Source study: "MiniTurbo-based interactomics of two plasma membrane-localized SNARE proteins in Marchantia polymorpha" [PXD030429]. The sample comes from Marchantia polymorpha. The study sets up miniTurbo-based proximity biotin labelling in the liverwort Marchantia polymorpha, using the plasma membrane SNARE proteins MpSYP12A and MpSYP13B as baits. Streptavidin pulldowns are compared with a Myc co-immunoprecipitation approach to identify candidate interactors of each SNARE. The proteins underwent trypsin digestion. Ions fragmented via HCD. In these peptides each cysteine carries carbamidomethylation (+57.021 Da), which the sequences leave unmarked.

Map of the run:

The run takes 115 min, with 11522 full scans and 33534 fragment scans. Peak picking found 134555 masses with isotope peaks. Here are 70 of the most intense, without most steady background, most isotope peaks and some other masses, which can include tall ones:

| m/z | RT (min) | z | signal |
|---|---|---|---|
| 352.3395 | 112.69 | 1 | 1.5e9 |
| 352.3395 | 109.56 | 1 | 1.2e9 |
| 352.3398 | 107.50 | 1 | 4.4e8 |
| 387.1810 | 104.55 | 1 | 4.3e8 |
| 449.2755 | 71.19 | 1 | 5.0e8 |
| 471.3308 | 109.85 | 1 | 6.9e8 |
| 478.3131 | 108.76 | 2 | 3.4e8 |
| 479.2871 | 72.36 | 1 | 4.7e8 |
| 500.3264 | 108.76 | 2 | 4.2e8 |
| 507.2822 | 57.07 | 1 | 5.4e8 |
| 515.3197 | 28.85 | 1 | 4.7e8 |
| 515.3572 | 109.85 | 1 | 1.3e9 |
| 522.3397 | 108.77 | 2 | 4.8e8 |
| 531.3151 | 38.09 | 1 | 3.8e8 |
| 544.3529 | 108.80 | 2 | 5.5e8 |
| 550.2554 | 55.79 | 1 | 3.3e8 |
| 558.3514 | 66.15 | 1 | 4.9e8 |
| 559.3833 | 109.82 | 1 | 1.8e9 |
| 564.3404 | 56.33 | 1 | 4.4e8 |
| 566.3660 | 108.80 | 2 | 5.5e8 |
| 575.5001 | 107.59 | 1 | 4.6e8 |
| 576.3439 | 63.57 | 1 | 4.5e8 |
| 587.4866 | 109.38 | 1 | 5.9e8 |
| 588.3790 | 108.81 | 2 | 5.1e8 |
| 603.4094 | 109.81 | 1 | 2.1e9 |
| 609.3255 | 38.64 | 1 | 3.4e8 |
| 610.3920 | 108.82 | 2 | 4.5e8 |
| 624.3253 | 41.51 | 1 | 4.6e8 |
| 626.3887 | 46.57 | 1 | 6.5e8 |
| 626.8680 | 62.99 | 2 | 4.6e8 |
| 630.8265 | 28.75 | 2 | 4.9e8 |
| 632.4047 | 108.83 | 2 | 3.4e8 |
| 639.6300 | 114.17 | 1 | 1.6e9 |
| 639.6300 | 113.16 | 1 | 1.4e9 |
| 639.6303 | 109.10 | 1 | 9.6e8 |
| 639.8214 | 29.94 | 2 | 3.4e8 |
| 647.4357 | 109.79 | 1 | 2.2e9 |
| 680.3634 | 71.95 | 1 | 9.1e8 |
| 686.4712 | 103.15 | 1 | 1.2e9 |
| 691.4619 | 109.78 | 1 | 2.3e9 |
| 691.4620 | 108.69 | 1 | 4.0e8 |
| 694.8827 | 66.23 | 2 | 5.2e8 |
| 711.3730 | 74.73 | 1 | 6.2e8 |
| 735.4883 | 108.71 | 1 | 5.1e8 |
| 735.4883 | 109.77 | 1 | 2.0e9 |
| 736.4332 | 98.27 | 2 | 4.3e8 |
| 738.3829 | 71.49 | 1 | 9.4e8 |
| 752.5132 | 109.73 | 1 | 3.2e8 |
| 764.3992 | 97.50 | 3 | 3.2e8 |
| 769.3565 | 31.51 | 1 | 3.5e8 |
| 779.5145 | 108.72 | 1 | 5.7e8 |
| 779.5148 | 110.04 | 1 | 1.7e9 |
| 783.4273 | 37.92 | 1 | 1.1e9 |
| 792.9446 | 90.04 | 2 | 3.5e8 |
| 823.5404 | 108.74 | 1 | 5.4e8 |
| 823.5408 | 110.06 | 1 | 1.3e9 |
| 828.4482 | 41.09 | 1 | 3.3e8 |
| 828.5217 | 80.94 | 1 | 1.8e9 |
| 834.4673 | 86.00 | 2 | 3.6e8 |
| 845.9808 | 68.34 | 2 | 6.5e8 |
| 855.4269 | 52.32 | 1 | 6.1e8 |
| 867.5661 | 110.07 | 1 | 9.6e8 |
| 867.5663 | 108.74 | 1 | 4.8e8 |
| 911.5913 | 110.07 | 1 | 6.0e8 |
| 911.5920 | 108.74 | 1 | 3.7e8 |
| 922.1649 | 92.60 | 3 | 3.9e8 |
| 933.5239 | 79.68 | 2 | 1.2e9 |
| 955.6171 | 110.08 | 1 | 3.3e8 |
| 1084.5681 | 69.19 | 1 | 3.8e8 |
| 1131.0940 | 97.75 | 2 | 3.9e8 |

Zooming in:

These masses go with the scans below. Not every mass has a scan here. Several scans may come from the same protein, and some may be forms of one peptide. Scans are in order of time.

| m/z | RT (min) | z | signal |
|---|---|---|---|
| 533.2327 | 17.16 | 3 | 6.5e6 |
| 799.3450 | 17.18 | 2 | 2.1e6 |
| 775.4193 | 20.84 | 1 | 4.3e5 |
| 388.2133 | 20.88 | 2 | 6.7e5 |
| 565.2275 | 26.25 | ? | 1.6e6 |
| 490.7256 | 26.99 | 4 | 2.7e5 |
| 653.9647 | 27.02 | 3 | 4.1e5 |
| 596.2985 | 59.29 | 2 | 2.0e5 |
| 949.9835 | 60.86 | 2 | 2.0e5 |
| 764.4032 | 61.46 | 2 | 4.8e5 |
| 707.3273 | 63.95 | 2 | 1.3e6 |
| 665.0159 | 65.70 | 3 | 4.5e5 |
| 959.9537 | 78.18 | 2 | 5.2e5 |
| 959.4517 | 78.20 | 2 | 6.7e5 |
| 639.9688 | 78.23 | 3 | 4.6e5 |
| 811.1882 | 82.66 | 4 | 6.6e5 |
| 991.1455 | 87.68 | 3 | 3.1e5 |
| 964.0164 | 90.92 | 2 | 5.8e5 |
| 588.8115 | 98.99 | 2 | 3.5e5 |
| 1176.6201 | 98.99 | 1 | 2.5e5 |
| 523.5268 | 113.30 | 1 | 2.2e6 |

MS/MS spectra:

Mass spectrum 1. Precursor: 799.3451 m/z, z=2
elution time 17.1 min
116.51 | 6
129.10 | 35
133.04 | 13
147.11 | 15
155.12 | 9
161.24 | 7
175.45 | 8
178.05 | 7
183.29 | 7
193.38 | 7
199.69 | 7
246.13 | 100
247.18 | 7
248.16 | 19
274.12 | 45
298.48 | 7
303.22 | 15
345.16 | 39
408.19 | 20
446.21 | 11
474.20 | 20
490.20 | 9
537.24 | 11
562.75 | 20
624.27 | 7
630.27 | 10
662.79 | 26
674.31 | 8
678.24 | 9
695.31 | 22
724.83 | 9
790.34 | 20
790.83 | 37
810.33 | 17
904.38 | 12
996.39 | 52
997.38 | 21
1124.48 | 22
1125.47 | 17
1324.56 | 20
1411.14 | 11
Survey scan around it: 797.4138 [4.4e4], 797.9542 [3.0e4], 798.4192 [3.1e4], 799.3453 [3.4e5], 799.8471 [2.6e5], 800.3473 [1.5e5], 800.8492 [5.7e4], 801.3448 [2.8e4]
Peptide matches:
1. CIAEKGEDASECTK (very strong, 99%)
Protein: Uncharacterized protein (AXG93_4316s1260, A0A176VRU7)
Assigned peaks:
129.10,y1-18
133.04,a1
147.11,y1
246.13,a2
248.16,y2
274.12,b2
345.16,b3
408.19,y3
446.21,a4
474.20,b4
537.24,y4
562.75,y10^2+
624.27,y5
662.79,y12^2+
695.31,y6
790.34,p-18^2+
790.83,p-17^2+
810.33,y7
996.39,y9
1124.48,y10
1324.56,y12

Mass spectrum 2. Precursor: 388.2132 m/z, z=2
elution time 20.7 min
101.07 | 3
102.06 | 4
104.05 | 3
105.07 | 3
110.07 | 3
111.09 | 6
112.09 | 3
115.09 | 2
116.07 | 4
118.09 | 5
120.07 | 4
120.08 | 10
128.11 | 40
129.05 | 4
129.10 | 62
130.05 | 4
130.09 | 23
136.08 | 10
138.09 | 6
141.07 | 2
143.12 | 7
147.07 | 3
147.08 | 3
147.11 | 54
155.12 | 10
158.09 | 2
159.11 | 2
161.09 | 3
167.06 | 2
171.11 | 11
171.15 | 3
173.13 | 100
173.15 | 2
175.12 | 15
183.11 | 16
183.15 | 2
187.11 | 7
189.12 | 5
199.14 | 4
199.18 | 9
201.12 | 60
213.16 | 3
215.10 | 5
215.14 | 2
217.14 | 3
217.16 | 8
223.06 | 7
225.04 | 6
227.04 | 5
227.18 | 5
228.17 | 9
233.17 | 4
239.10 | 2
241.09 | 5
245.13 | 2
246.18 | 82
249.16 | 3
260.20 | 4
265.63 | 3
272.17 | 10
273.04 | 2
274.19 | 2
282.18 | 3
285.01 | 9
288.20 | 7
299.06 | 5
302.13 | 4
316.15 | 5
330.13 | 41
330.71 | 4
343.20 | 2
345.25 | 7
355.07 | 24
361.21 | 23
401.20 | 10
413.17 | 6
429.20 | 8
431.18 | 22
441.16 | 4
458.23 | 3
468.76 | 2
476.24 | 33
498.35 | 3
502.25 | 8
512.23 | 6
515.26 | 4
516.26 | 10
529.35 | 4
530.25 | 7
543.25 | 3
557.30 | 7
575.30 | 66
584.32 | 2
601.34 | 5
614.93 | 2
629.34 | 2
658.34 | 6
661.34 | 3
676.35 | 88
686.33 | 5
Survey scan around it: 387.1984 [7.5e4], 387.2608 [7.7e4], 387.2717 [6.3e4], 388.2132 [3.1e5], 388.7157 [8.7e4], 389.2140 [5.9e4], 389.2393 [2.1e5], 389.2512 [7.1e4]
Peptide matches:
1. VTVDDVK (strong, 95%)
Protein: Uncharacterized protein (AXG93_4316s1260, A0A176VRU7)
Assigned peaks:
129.10,y1-18
130.09,y1-17
147.11,y1
173.13,a2
183.11,b2-18
187.11,int(VD-28)
201.12,b2
215.10,int(VD)
228.17,y2-18
246.18,y2
282.18,b3-18
316.15,int(TVD)
330.13,int(VDD)
343.20,y3-18
361.21,y3
429.20,int(VDDV)
431.18,int(TVDD)
458.23,y4-18
476.24,y4
502.25,a5
512.23,b5-18
530.25,b5
575.30,y5
658.34,y6-18
676.35,y6

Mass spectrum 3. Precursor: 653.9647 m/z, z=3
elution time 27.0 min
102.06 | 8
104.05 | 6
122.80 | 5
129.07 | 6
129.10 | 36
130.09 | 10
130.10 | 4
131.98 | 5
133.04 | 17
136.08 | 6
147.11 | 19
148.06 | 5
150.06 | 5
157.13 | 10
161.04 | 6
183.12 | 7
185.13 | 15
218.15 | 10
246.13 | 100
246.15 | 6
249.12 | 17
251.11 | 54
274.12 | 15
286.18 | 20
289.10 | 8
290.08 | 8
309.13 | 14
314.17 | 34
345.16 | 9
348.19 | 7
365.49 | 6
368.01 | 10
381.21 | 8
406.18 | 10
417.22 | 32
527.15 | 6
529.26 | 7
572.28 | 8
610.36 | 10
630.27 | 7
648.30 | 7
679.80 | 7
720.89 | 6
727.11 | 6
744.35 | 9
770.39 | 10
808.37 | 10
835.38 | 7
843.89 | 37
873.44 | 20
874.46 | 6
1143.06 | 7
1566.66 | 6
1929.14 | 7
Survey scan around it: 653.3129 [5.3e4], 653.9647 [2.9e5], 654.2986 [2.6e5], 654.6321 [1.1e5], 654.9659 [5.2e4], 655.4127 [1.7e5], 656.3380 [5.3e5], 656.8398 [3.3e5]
Relative to scan 1, this peptide measures about 362.20 Da heavier. Recurring here: scan 1's b2, b3 and y1. Shifted by that mass, divided by the ion's charge: that scan's y2 to 610.36 (y5 here), y3 to 770.39 (y6 here), y12^2+ to 843.89 (y15^2+ here).
Peptide matches:
1. CIAEKGEDASECTKYAK (very strong, 99%)
Protein: Uncharacterized protein (AXG93_4316s1260, A0A176VRU7)
Assigned peaks:
102.06,imm(E)
129.10,y1-18
130.09,y1-17
133.04,a1
136.08,imm(Y)
147.11,y1
157.13,int(IA-28)
185.13,int(IA)
218.15,y2
246.13,a2
274.12,b2
290.08,int(EC)
314.17,int(IAE)
345.16,b3
381.21,y3
529.26,y9^2+
610.36,y5
648.30,p-17^3+
679.80,y12^2+
770.39,y6
808.37,y14^2+
835.38,y15-17^2+
843.89,y15^2+

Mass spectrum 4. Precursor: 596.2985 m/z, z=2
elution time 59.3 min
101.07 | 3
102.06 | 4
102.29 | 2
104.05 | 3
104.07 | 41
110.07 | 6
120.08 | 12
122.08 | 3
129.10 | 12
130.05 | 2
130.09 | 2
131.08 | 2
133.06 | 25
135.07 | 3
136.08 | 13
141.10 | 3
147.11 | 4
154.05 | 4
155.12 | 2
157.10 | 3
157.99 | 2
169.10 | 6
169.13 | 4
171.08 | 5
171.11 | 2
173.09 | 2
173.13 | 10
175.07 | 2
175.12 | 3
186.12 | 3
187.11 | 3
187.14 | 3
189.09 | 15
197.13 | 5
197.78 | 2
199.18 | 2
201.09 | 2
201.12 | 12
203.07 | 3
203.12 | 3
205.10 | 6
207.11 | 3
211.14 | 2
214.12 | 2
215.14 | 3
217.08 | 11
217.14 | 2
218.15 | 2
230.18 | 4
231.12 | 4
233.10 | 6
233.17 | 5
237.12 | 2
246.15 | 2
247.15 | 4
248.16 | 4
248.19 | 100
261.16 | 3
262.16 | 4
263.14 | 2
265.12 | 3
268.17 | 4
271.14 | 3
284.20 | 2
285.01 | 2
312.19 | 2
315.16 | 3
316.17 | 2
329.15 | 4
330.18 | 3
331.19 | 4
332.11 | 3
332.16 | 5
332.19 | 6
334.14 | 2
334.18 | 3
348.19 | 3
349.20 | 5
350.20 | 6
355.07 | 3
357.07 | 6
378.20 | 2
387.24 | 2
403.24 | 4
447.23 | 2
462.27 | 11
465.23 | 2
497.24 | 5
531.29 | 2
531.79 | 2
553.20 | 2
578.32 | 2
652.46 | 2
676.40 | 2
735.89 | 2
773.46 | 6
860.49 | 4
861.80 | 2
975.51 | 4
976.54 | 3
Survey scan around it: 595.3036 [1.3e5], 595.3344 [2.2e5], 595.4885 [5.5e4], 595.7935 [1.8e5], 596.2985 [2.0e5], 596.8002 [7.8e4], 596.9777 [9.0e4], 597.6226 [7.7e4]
Peptide matches:
1. SEDSPLTPFAK (very strong, 99%)
Protein: DNA polymerase alpha subunit B (AXG93_4031s1480, A0A176WFN3)
Assigned peaks:
102.06,imm(E)
120.08,imm(F)
129.10,y1-18
130.09,y1-17
147.11,y1
189.09,a2
201.12,y2-17
217.08,b2
218.15,y2
332.11,b3
348.19,y3-17
387.24,y7^2+
462.27,y4
676.40,y6
773.46,y7
860.49,y8
975.51,y9

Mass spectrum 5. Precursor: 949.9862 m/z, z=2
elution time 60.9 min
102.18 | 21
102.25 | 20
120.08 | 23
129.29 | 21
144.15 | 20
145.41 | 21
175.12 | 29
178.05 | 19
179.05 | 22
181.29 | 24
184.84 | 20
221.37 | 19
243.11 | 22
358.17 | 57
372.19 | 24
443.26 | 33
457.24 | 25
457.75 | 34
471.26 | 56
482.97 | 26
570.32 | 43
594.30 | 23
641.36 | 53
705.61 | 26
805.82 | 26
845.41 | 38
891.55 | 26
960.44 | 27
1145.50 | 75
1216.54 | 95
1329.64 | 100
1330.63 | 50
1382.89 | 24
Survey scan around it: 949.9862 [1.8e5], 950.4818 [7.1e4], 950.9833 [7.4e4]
Peptide matches:
1. IGSNVVIANADNVQEAER (strong, 90%)
Protein: glucose-1-phosphate adenylyltransferase (AXG93_4080s1120, A0A176VWH1)
Assigned peaks:
175.12,y1
358.17,y3-17
372.19,b4
443.26,a5
471.26,b5
570.32,b6
845.41,y7
960.44,y8
1145.50,y10
1216.54,y11
1329.64,y12

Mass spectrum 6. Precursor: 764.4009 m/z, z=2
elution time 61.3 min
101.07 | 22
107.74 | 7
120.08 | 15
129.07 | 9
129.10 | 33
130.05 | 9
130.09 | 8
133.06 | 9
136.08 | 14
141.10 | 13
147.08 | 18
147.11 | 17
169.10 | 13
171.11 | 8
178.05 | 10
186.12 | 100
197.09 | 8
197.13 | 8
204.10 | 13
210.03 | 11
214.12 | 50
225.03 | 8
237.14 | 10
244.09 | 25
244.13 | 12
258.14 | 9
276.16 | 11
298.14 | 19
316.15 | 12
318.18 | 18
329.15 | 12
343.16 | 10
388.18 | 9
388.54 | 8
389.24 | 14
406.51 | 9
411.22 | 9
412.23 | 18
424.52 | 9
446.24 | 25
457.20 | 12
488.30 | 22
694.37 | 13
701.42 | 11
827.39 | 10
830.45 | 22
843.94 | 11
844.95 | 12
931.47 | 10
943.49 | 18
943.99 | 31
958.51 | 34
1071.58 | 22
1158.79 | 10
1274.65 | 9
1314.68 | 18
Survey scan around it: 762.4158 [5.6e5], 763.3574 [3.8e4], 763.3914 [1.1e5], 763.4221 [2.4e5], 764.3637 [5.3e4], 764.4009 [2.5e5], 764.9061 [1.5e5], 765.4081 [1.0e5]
Peptide matches:
1. NVDQLQENVVLEK (strong, 90%)
Protein: Tyrosinase copper-binding domain-containing protein (Mp_6g17920, A0AAF6BT74)
Assigned peaks:
101.07,imm(Q)
129.10,y1-18
130.09,y1-17
147.11,y1
186.12,a2
197.09,b2-17
214.12,b2
258.14,y2-18
276.16,y2
329.15,b3
343.16,int(VDQ)
389.24,y3
457.20,b4
488.30,y4
701.42,y6
827.39,b7
830.45,y7
958.51,y8
1071.58,y9
1314.68,y11

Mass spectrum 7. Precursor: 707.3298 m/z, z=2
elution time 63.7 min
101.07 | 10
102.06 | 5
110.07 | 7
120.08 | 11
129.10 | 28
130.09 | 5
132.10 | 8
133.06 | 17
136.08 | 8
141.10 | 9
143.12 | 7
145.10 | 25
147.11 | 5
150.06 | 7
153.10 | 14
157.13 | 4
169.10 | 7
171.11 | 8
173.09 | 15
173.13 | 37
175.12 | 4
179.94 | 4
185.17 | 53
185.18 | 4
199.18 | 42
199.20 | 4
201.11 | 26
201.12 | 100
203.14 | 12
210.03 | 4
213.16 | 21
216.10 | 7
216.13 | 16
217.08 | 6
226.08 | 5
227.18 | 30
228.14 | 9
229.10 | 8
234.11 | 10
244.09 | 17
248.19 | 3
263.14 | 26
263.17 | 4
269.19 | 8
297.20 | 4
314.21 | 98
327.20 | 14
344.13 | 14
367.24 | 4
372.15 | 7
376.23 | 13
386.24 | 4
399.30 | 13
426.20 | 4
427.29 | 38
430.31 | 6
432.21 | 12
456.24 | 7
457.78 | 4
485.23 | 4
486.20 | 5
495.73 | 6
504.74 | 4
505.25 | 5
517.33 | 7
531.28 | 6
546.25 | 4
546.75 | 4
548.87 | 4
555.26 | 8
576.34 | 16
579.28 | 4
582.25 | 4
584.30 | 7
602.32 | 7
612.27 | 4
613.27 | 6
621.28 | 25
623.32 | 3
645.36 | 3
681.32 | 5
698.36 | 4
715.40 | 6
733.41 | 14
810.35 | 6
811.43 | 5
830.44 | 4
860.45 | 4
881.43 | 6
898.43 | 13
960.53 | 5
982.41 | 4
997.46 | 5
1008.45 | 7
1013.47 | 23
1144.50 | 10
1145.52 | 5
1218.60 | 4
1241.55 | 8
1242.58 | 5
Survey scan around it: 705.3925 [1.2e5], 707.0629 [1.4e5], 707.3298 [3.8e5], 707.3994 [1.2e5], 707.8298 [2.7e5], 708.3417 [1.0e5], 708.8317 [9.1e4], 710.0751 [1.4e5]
Peptide matches:
1. TAPMDYRFPTTN (very strong, 99%)
Protein: Uncharacterized protein (AXG93_4316s1260, A0A176VRU7)
Assigned peaks:
120.08,imm(F)
133.06,y1
136.08,imm(Y)
145.10,a2
173.09,b2
216.10,y2-18
217.08,y2-17
234.11,y2
432.21,y4
579.28,y5
582.25,b10-17^2+
612.27,y10-18^2+
621.28,y10^2+
881.43,y7-17
898.43,y7
1013.47,y8
1144.50,y9
1241.55,y10

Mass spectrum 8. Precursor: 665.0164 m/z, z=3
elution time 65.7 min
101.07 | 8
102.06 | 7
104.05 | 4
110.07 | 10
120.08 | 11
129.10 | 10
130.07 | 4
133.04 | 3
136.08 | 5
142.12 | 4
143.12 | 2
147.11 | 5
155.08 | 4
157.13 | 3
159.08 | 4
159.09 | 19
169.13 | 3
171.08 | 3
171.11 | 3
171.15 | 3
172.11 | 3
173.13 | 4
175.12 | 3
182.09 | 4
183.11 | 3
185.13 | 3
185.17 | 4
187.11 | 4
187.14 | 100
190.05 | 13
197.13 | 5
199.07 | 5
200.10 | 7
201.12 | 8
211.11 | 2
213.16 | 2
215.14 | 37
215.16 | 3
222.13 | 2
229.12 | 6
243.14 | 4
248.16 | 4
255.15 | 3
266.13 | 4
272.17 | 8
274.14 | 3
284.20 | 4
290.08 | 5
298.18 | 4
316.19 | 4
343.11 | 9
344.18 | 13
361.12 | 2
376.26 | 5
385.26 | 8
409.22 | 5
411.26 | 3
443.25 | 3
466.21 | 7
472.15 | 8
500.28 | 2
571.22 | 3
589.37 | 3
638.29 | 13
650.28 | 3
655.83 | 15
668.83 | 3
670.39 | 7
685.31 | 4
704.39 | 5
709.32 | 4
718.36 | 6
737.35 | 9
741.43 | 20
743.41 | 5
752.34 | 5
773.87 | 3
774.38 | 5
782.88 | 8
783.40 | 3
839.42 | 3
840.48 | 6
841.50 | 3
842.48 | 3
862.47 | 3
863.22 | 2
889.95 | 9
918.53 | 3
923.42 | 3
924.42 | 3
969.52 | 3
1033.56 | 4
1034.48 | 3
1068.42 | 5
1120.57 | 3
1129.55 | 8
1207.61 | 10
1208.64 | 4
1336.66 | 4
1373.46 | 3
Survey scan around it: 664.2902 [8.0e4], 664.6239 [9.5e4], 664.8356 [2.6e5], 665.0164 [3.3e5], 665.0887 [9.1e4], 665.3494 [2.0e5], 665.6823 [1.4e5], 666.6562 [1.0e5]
Peptide matches:
1. TITLEVESSDTIDNVKTK (very strong, 99%)
Protein: Polyubiquitin (AXG93_3817s1290, A0A176W2Y8)
Assigned peaks:
102.06,imm(E)
129.10,y1-18
147.11,y1
187.14,a2
197.13,b2-18
215.14,b2
248.16,y2
298.18,b3-18
316.19,b3
344.18,y6-17^2+
376.26,y3
411.26,b4-18
443.25,int(TLEV)
589.37,y5
668.83,y12^2+
704.39,y6
718.36,y13^2+
773.87,y14-18^2+
774.38,y14-17^2+
782.88,y14^2+
839.42,y15^2+
889.95,y16^2+
918.53,y8
1033.56,y9
1120.57,y10
1207.61,y11
1336.66,y12

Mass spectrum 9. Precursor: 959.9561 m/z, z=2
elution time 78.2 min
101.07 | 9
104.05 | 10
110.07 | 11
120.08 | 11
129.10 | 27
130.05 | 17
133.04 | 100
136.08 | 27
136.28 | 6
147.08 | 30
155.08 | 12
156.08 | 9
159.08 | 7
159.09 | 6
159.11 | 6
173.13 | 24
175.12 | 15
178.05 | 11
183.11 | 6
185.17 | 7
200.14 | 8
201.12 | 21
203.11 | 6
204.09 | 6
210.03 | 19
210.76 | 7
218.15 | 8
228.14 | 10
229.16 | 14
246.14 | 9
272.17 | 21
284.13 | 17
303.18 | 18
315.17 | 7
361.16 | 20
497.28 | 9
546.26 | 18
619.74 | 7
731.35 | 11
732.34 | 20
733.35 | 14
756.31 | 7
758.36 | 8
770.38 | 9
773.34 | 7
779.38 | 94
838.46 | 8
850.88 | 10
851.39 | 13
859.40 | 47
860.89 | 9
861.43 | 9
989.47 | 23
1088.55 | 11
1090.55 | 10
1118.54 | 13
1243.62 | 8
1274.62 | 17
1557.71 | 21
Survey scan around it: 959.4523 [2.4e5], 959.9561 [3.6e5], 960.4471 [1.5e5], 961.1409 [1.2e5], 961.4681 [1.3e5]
Peptide matches:
1. SLCPGEWVEKWNEQR picked at isotope +1 (very strong, 99%)
Protein: Uncharacterized protein (AXG93_4316s1260, A0A176VRU7)
Assigned peaks:
101.07,imm(Q)
133.04,imm(C(cam))
159.09,imm(W)
173.13,a2
175.12,y1
183.11,b2-18
201.12,b2
284.13,int(PGE)
303.18,y2
361.16,b3
546.26,y4
732.34,y5
770.38,y12-18^2+
779.38,y12^2+
850.88,y13-17^2+
851.39,y13-17^2+ isotope
859.40,y13^2+
1088.55,y8
1274.62,y9

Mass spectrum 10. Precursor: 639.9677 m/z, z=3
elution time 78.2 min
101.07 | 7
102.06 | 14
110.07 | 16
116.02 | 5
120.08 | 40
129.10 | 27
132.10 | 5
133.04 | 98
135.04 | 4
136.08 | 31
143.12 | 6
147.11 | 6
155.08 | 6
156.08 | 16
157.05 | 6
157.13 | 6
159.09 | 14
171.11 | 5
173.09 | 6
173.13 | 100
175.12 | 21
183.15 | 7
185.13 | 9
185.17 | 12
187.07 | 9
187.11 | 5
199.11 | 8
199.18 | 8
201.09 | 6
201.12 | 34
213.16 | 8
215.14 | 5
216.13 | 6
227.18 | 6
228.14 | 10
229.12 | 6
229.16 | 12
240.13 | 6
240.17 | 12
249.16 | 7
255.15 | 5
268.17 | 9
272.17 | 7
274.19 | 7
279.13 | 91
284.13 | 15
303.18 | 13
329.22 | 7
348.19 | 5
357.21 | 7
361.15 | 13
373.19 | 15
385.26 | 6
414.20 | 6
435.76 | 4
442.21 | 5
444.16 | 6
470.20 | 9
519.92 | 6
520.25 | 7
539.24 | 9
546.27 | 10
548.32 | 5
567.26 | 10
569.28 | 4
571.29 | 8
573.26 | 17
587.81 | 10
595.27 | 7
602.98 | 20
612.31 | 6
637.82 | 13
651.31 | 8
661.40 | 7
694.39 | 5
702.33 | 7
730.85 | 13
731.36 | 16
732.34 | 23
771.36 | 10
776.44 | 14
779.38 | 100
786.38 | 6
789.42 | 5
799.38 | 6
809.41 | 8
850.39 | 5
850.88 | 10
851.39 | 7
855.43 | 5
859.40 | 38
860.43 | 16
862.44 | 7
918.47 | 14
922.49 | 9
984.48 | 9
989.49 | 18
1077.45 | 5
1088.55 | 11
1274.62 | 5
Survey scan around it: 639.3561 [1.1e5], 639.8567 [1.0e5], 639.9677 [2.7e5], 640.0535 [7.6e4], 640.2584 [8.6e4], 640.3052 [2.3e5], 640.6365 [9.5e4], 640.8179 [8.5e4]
Peptide matches:
1. SLCPGEWVEKWNEQR (very strong, 99%)
Protein: Uncharacterized protein (AXG93_4316s1260, A0A176VRU7)
Assigned peaks:
101.07,imm(Q)
102.06,imm(E)
133.04,imm(C(cam))
159.09,imm(W)
173.13,a2
175.12,y1
201.12,b2
284.13,int(PGE)
303.18,y2
357.21,int(VEK)
361.15,b3
444.16,int(CPGE)
470.20,int(PGEW)
519.92,y12^3+
520.25,y12^3+ isotope
546.27,y4
569.28,int(PGEWV)
573.26,y13^3+
637.82,y9^2+
702.33,y10^2+
730.85,y11^2+
731.36,y11^2+ isotope
732.34,y5
779.38,y12^2+
850.39,y13-18^2+
850.88,y13-17^2+
859.40,y13^2+
860.43,y6
989.49,y7
1088.55,y8
1274.62,y9

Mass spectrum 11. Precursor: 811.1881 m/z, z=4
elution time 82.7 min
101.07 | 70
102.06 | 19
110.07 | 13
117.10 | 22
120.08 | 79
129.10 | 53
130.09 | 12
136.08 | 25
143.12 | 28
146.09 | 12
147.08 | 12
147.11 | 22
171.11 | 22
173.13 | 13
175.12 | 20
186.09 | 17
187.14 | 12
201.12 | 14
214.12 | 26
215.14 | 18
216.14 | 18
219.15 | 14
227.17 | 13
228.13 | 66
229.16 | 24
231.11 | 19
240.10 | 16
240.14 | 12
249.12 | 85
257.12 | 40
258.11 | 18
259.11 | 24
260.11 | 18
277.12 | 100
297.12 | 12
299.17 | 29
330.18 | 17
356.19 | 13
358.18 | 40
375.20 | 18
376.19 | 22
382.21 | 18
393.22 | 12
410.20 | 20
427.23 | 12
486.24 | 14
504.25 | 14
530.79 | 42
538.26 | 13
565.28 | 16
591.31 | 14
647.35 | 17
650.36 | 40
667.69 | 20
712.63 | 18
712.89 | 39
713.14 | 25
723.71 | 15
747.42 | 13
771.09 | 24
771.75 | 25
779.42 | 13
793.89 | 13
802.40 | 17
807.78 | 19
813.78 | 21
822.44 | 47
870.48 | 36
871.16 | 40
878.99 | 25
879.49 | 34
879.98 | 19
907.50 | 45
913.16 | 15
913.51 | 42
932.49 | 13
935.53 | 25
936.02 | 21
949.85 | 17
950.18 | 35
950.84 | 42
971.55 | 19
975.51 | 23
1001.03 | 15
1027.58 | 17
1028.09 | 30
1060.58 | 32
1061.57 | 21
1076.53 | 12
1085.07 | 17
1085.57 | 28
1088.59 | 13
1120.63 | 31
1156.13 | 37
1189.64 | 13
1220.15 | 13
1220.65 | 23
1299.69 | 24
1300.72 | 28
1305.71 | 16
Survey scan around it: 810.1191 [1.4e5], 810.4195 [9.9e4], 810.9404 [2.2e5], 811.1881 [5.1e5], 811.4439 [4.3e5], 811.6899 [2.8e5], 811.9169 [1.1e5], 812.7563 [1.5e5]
Peptide matches:
1. EFVQQGLQAGELAIISKEPAAPYERPALSK picked at isotope +1 (strong, 90%)
Protein: monodehydroascorbate reductase (NADH) (AXG93_773s1090, A0A176W9S5)
Assigned peaks:
101.07,imm(Q)
102.06,a1
120.08,imm(F)
129.10,y1-18
130.09,y1-17
136.08,imm(Y)
147.11,y1
201.12,y4-17^2+
216.14,y2-18
240.10,int(AGE-18)
240.14,int(PAA)
249.12,a2
257.12,int(QAG)
258.11,int(AGE)
259.11,b2-18
277.12,b2
299.17,int(QGL)
356.19,int(VQQ)
358.18,b3-18
375.20,int(FVQ)
376.19,b3
427.23,int(QQGL)
486.24,b4-18
504.25,b4
530.79,y9^2+
650.36,y12^2+
747.42,y21^3+
771.09,y22^3+
802.40,b7
813.78,y23^3+
822.44,y15^2+
870.48,y25^3+
878.99,y16^2+
879.49,y16^2+ isotope
913.16,y26^3+
935.53,y17^2+
1027.58,y19^2+
1060.58,y9
1120.63,y21^2+
1156.13,y22^2+
1220.15,y23^2+
1220.65,y23^2+ isotope
1299.69,y12

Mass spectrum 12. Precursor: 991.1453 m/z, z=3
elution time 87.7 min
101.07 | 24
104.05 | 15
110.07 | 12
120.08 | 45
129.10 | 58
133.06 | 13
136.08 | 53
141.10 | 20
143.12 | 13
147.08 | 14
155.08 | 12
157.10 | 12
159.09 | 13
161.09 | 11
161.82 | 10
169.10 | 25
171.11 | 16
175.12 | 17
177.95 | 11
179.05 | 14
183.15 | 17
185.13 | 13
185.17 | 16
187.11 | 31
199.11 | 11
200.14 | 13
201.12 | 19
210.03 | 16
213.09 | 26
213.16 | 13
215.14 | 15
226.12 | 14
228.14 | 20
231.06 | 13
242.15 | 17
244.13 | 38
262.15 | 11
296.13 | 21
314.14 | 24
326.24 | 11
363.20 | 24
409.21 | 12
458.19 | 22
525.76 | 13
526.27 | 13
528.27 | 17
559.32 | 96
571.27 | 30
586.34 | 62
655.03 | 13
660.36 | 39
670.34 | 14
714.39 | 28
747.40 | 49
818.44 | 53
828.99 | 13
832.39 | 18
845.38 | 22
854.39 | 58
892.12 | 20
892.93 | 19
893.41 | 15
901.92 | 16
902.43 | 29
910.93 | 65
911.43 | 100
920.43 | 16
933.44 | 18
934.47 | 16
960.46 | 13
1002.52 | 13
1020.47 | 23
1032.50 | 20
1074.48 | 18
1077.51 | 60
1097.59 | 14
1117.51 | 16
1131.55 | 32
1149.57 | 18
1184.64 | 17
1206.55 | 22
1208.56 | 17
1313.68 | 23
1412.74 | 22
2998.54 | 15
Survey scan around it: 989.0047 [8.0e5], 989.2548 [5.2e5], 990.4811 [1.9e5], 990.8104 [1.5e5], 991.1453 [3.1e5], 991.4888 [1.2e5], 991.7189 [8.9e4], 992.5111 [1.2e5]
Peptide matches:
1. GSSGGTFTELLVLPDTTSEGSDASTPVTSR picked at isotope +2 (strong, 90%)
Protein: DNA polymerase alpha subunit B (AXG93_4031s1480, A0A176WFN3)
Assigned peaks:
120.08,imm(F)
175.12,y1
262.15,y2
296.13,int(PDT-18)
314.14,int(PDT)
326.24,int(LLV)
363.20,y3
559.32,y5
660.36,y6
747.40,y7
818.44,y8
845.38,y17-18^2+
854.39,y17^2+
901.92,y18-18^2+
902.43,y18-17^2+
910.93,y18^2+
911.43,y18^2+ isotope
960.46,y19^2+
1032.50,b11-18
1077.51,y11
1131.55,b12-18
1149.57,b12
1206.55,y12

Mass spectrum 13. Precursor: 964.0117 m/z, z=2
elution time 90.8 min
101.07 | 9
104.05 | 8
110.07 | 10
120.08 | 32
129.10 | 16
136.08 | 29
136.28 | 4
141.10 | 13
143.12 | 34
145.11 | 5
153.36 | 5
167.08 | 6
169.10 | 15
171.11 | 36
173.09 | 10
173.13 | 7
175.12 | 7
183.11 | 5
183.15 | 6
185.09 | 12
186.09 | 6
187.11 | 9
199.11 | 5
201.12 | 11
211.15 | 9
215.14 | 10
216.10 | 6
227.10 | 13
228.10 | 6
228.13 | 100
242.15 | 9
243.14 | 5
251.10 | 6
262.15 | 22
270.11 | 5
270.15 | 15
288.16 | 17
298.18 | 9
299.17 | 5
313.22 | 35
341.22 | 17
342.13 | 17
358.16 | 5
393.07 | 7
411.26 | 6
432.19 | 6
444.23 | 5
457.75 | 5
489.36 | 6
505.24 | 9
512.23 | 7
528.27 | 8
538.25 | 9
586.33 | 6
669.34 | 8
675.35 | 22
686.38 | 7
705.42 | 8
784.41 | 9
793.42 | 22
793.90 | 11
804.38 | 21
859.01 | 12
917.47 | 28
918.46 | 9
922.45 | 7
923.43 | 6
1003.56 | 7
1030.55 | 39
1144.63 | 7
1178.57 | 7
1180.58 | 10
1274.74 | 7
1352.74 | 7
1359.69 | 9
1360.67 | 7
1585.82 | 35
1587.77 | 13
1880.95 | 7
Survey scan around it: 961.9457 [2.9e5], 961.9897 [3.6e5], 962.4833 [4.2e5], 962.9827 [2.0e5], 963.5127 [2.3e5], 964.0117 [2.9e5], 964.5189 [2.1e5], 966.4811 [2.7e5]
Peptide matches:
1. AVGLPEDTILLEAVQDSR picked at isotope +1 (very strong, 99%)
Protein: SURF1-like protein (AXG93_400s1050, A0A176WP36)
Assigned peaks:
101.07,imm(Q)
143.12,a2
171.11,b2
175.12,y1
183.15,int(LP-28)
199.11,int(PE-28)
211.15,int(LP)
215.14,int(TI)
227.10,int(PE)
228.13,b3
243.14,int(LE)
262.15,y2
299.17,int(AVQ)
313.22,a4
341.22,b4
342.13,int(PED)
505.24,y4
675.35,y6
784.41,y14-18^2+
793.42,y14^2+
804.38,y7
917.47,y8
1030.55,y9
1585.82,y14

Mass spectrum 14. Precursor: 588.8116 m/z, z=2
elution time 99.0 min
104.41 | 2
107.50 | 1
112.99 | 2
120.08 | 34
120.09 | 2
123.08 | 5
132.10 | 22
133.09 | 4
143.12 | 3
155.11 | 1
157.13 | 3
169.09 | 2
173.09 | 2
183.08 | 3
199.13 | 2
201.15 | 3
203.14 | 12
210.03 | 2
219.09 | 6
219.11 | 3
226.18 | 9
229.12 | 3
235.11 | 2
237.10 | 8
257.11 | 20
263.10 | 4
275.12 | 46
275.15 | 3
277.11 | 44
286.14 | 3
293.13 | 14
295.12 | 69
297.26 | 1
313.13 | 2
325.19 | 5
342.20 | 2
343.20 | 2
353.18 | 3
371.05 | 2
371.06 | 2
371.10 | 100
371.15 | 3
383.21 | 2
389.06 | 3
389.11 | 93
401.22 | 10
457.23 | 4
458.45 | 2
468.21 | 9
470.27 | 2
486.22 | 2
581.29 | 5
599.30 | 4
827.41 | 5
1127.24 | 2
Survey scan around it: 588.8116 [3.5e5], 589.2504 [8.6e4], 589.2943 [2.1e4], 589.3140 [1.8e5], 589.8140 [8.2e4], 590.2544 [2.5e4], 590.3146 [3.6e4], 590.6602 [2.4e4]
Peptide matches:
1. EAGIDLLDFAI (very strong, 99%)
Protein: Large ribosomal subunit protein bL28c (AXG93_2651s1160, A0A176WLG6)
Assigned peaks:
120.08,imm(F)
132.10,y1
173.09,a2
183.08,b2-18
203.14,y2
353.18,b4-18
468.21,b5-18
486.22,b5
581.29,b6-18
599.30,b6
827.41,b8

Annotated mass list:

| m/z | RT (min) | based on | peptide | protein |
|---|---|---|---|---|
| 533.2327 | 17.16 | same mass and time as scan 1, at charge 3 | CIAEKGEDASECTK | Uncharacterized protein (A0A176VRU7) |
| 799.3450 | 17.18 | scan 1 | CIAEKGEDASECTK | Uncharacterized protein (A0A176VRU7) |
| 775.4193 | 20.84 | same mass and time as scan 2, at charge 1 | VTVDDVK | Uncharacterized protein (A0A176VRU7) |
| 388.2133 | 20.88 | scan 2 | VTVDDVK | Uncharacterized protein (A0A176VRU7) |
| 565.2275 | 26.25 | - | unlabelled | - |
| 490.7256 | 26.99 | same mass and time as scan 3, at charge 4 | CIAEKGEDASECTKYAK | Uncharacterized protein (A0A176VRU7) |
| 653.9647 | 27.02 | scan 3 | CIAEKGEDASECTKYAK | Uncharacterized protein (A0A176VRU7) |
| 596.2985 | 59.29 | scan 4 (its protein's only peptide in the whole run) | SEDSPLTPFAK | DNA polymerase alpha subunit B (A0A176WFN3) (rests on one peptide) |
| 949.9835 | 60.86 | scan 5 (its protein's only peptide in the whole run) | IGSNVVIANADNVQEAER | glucose-1-phosphate adenylyltransferase (A0A176VWH1) (rests on one peptide) |
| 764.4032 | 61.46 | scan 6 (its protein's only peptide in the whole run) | NVDQLQENVVLEK | Tyrosinase copper-binding domain-containing protein (A0AAF6BT74) (rests on one peptide) |
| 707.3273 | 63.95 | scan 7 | TAPMDYRFPTTN | Uncharacterized protein (A0A176VRU7) |
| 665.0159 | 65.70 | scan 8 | TITLEVESSDTIDNVKTK | Polyubiquitin (A0A176W2Y8) |
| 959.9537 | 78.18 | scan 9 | SLCPGEWVEKWNEQR picked at isotope +1 | Uncharacterized protein (A0A176VRU7) |
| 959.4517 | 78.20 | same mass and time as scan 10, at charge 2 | SLCPGEWVEKWNEQR | Uncharacterized protein (A0A176VRU7) |
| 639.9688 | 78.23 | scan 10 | SLCPGEWVEKWNEQR | Uncharacterized protein (A0A176VRU7) |
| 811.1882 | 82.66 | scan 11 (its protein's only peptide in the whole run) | EFVQQGLQAGELAIISKEPAAPYERPALSK picked at isotope +1 | monodehydroascorbate reductase (NADH) (A0A176W9S5) (rests on one peptide) |
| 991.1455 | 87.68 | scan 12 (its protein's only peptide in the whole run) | GSSGGTFTELLVLPDTTSEGSDASTPVTSR picked at isotope +2 | DNA polymerase alpha subunit B (A0A176WFN3) (rests on one peptide) |
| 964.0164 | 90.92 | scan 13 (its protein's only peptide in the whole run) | AVGLPEDTILLEAVQDSR picked at isotope +1 | SURF1-like protein (A0A176WP36) (rests on one peptide) |
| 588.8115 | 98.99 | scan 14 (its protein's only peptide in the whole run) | EAGIDLLDFAI | Large ribosomal subunit protein bL28c (A0A176WLG6) (rests on one peptide) |
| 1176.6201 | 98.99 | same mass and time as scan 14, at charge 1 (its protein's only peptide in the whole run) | EAGIDLLDFAI | Large ribosomal subunit protein bL28c (A0A176WLG6) (rests on one peptide) |
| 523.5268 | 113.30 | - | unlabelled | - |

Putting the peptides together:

- Scans 1, 2, 3, 7, 9 and 10: 5 peptides of Uncharacterized protein (AXG93_4316s1260, A0A176VRU7). These scans cover residues 129-147, 162-178 and 182-196 of its 205 residues.
- Scans 4 and 12: 2 peptides of DNA polymerase alpha subunit B (AXG93_4031s1480, A0A176WFN3). These scans cover residues 169-179 and 639-668 of its 676 residues.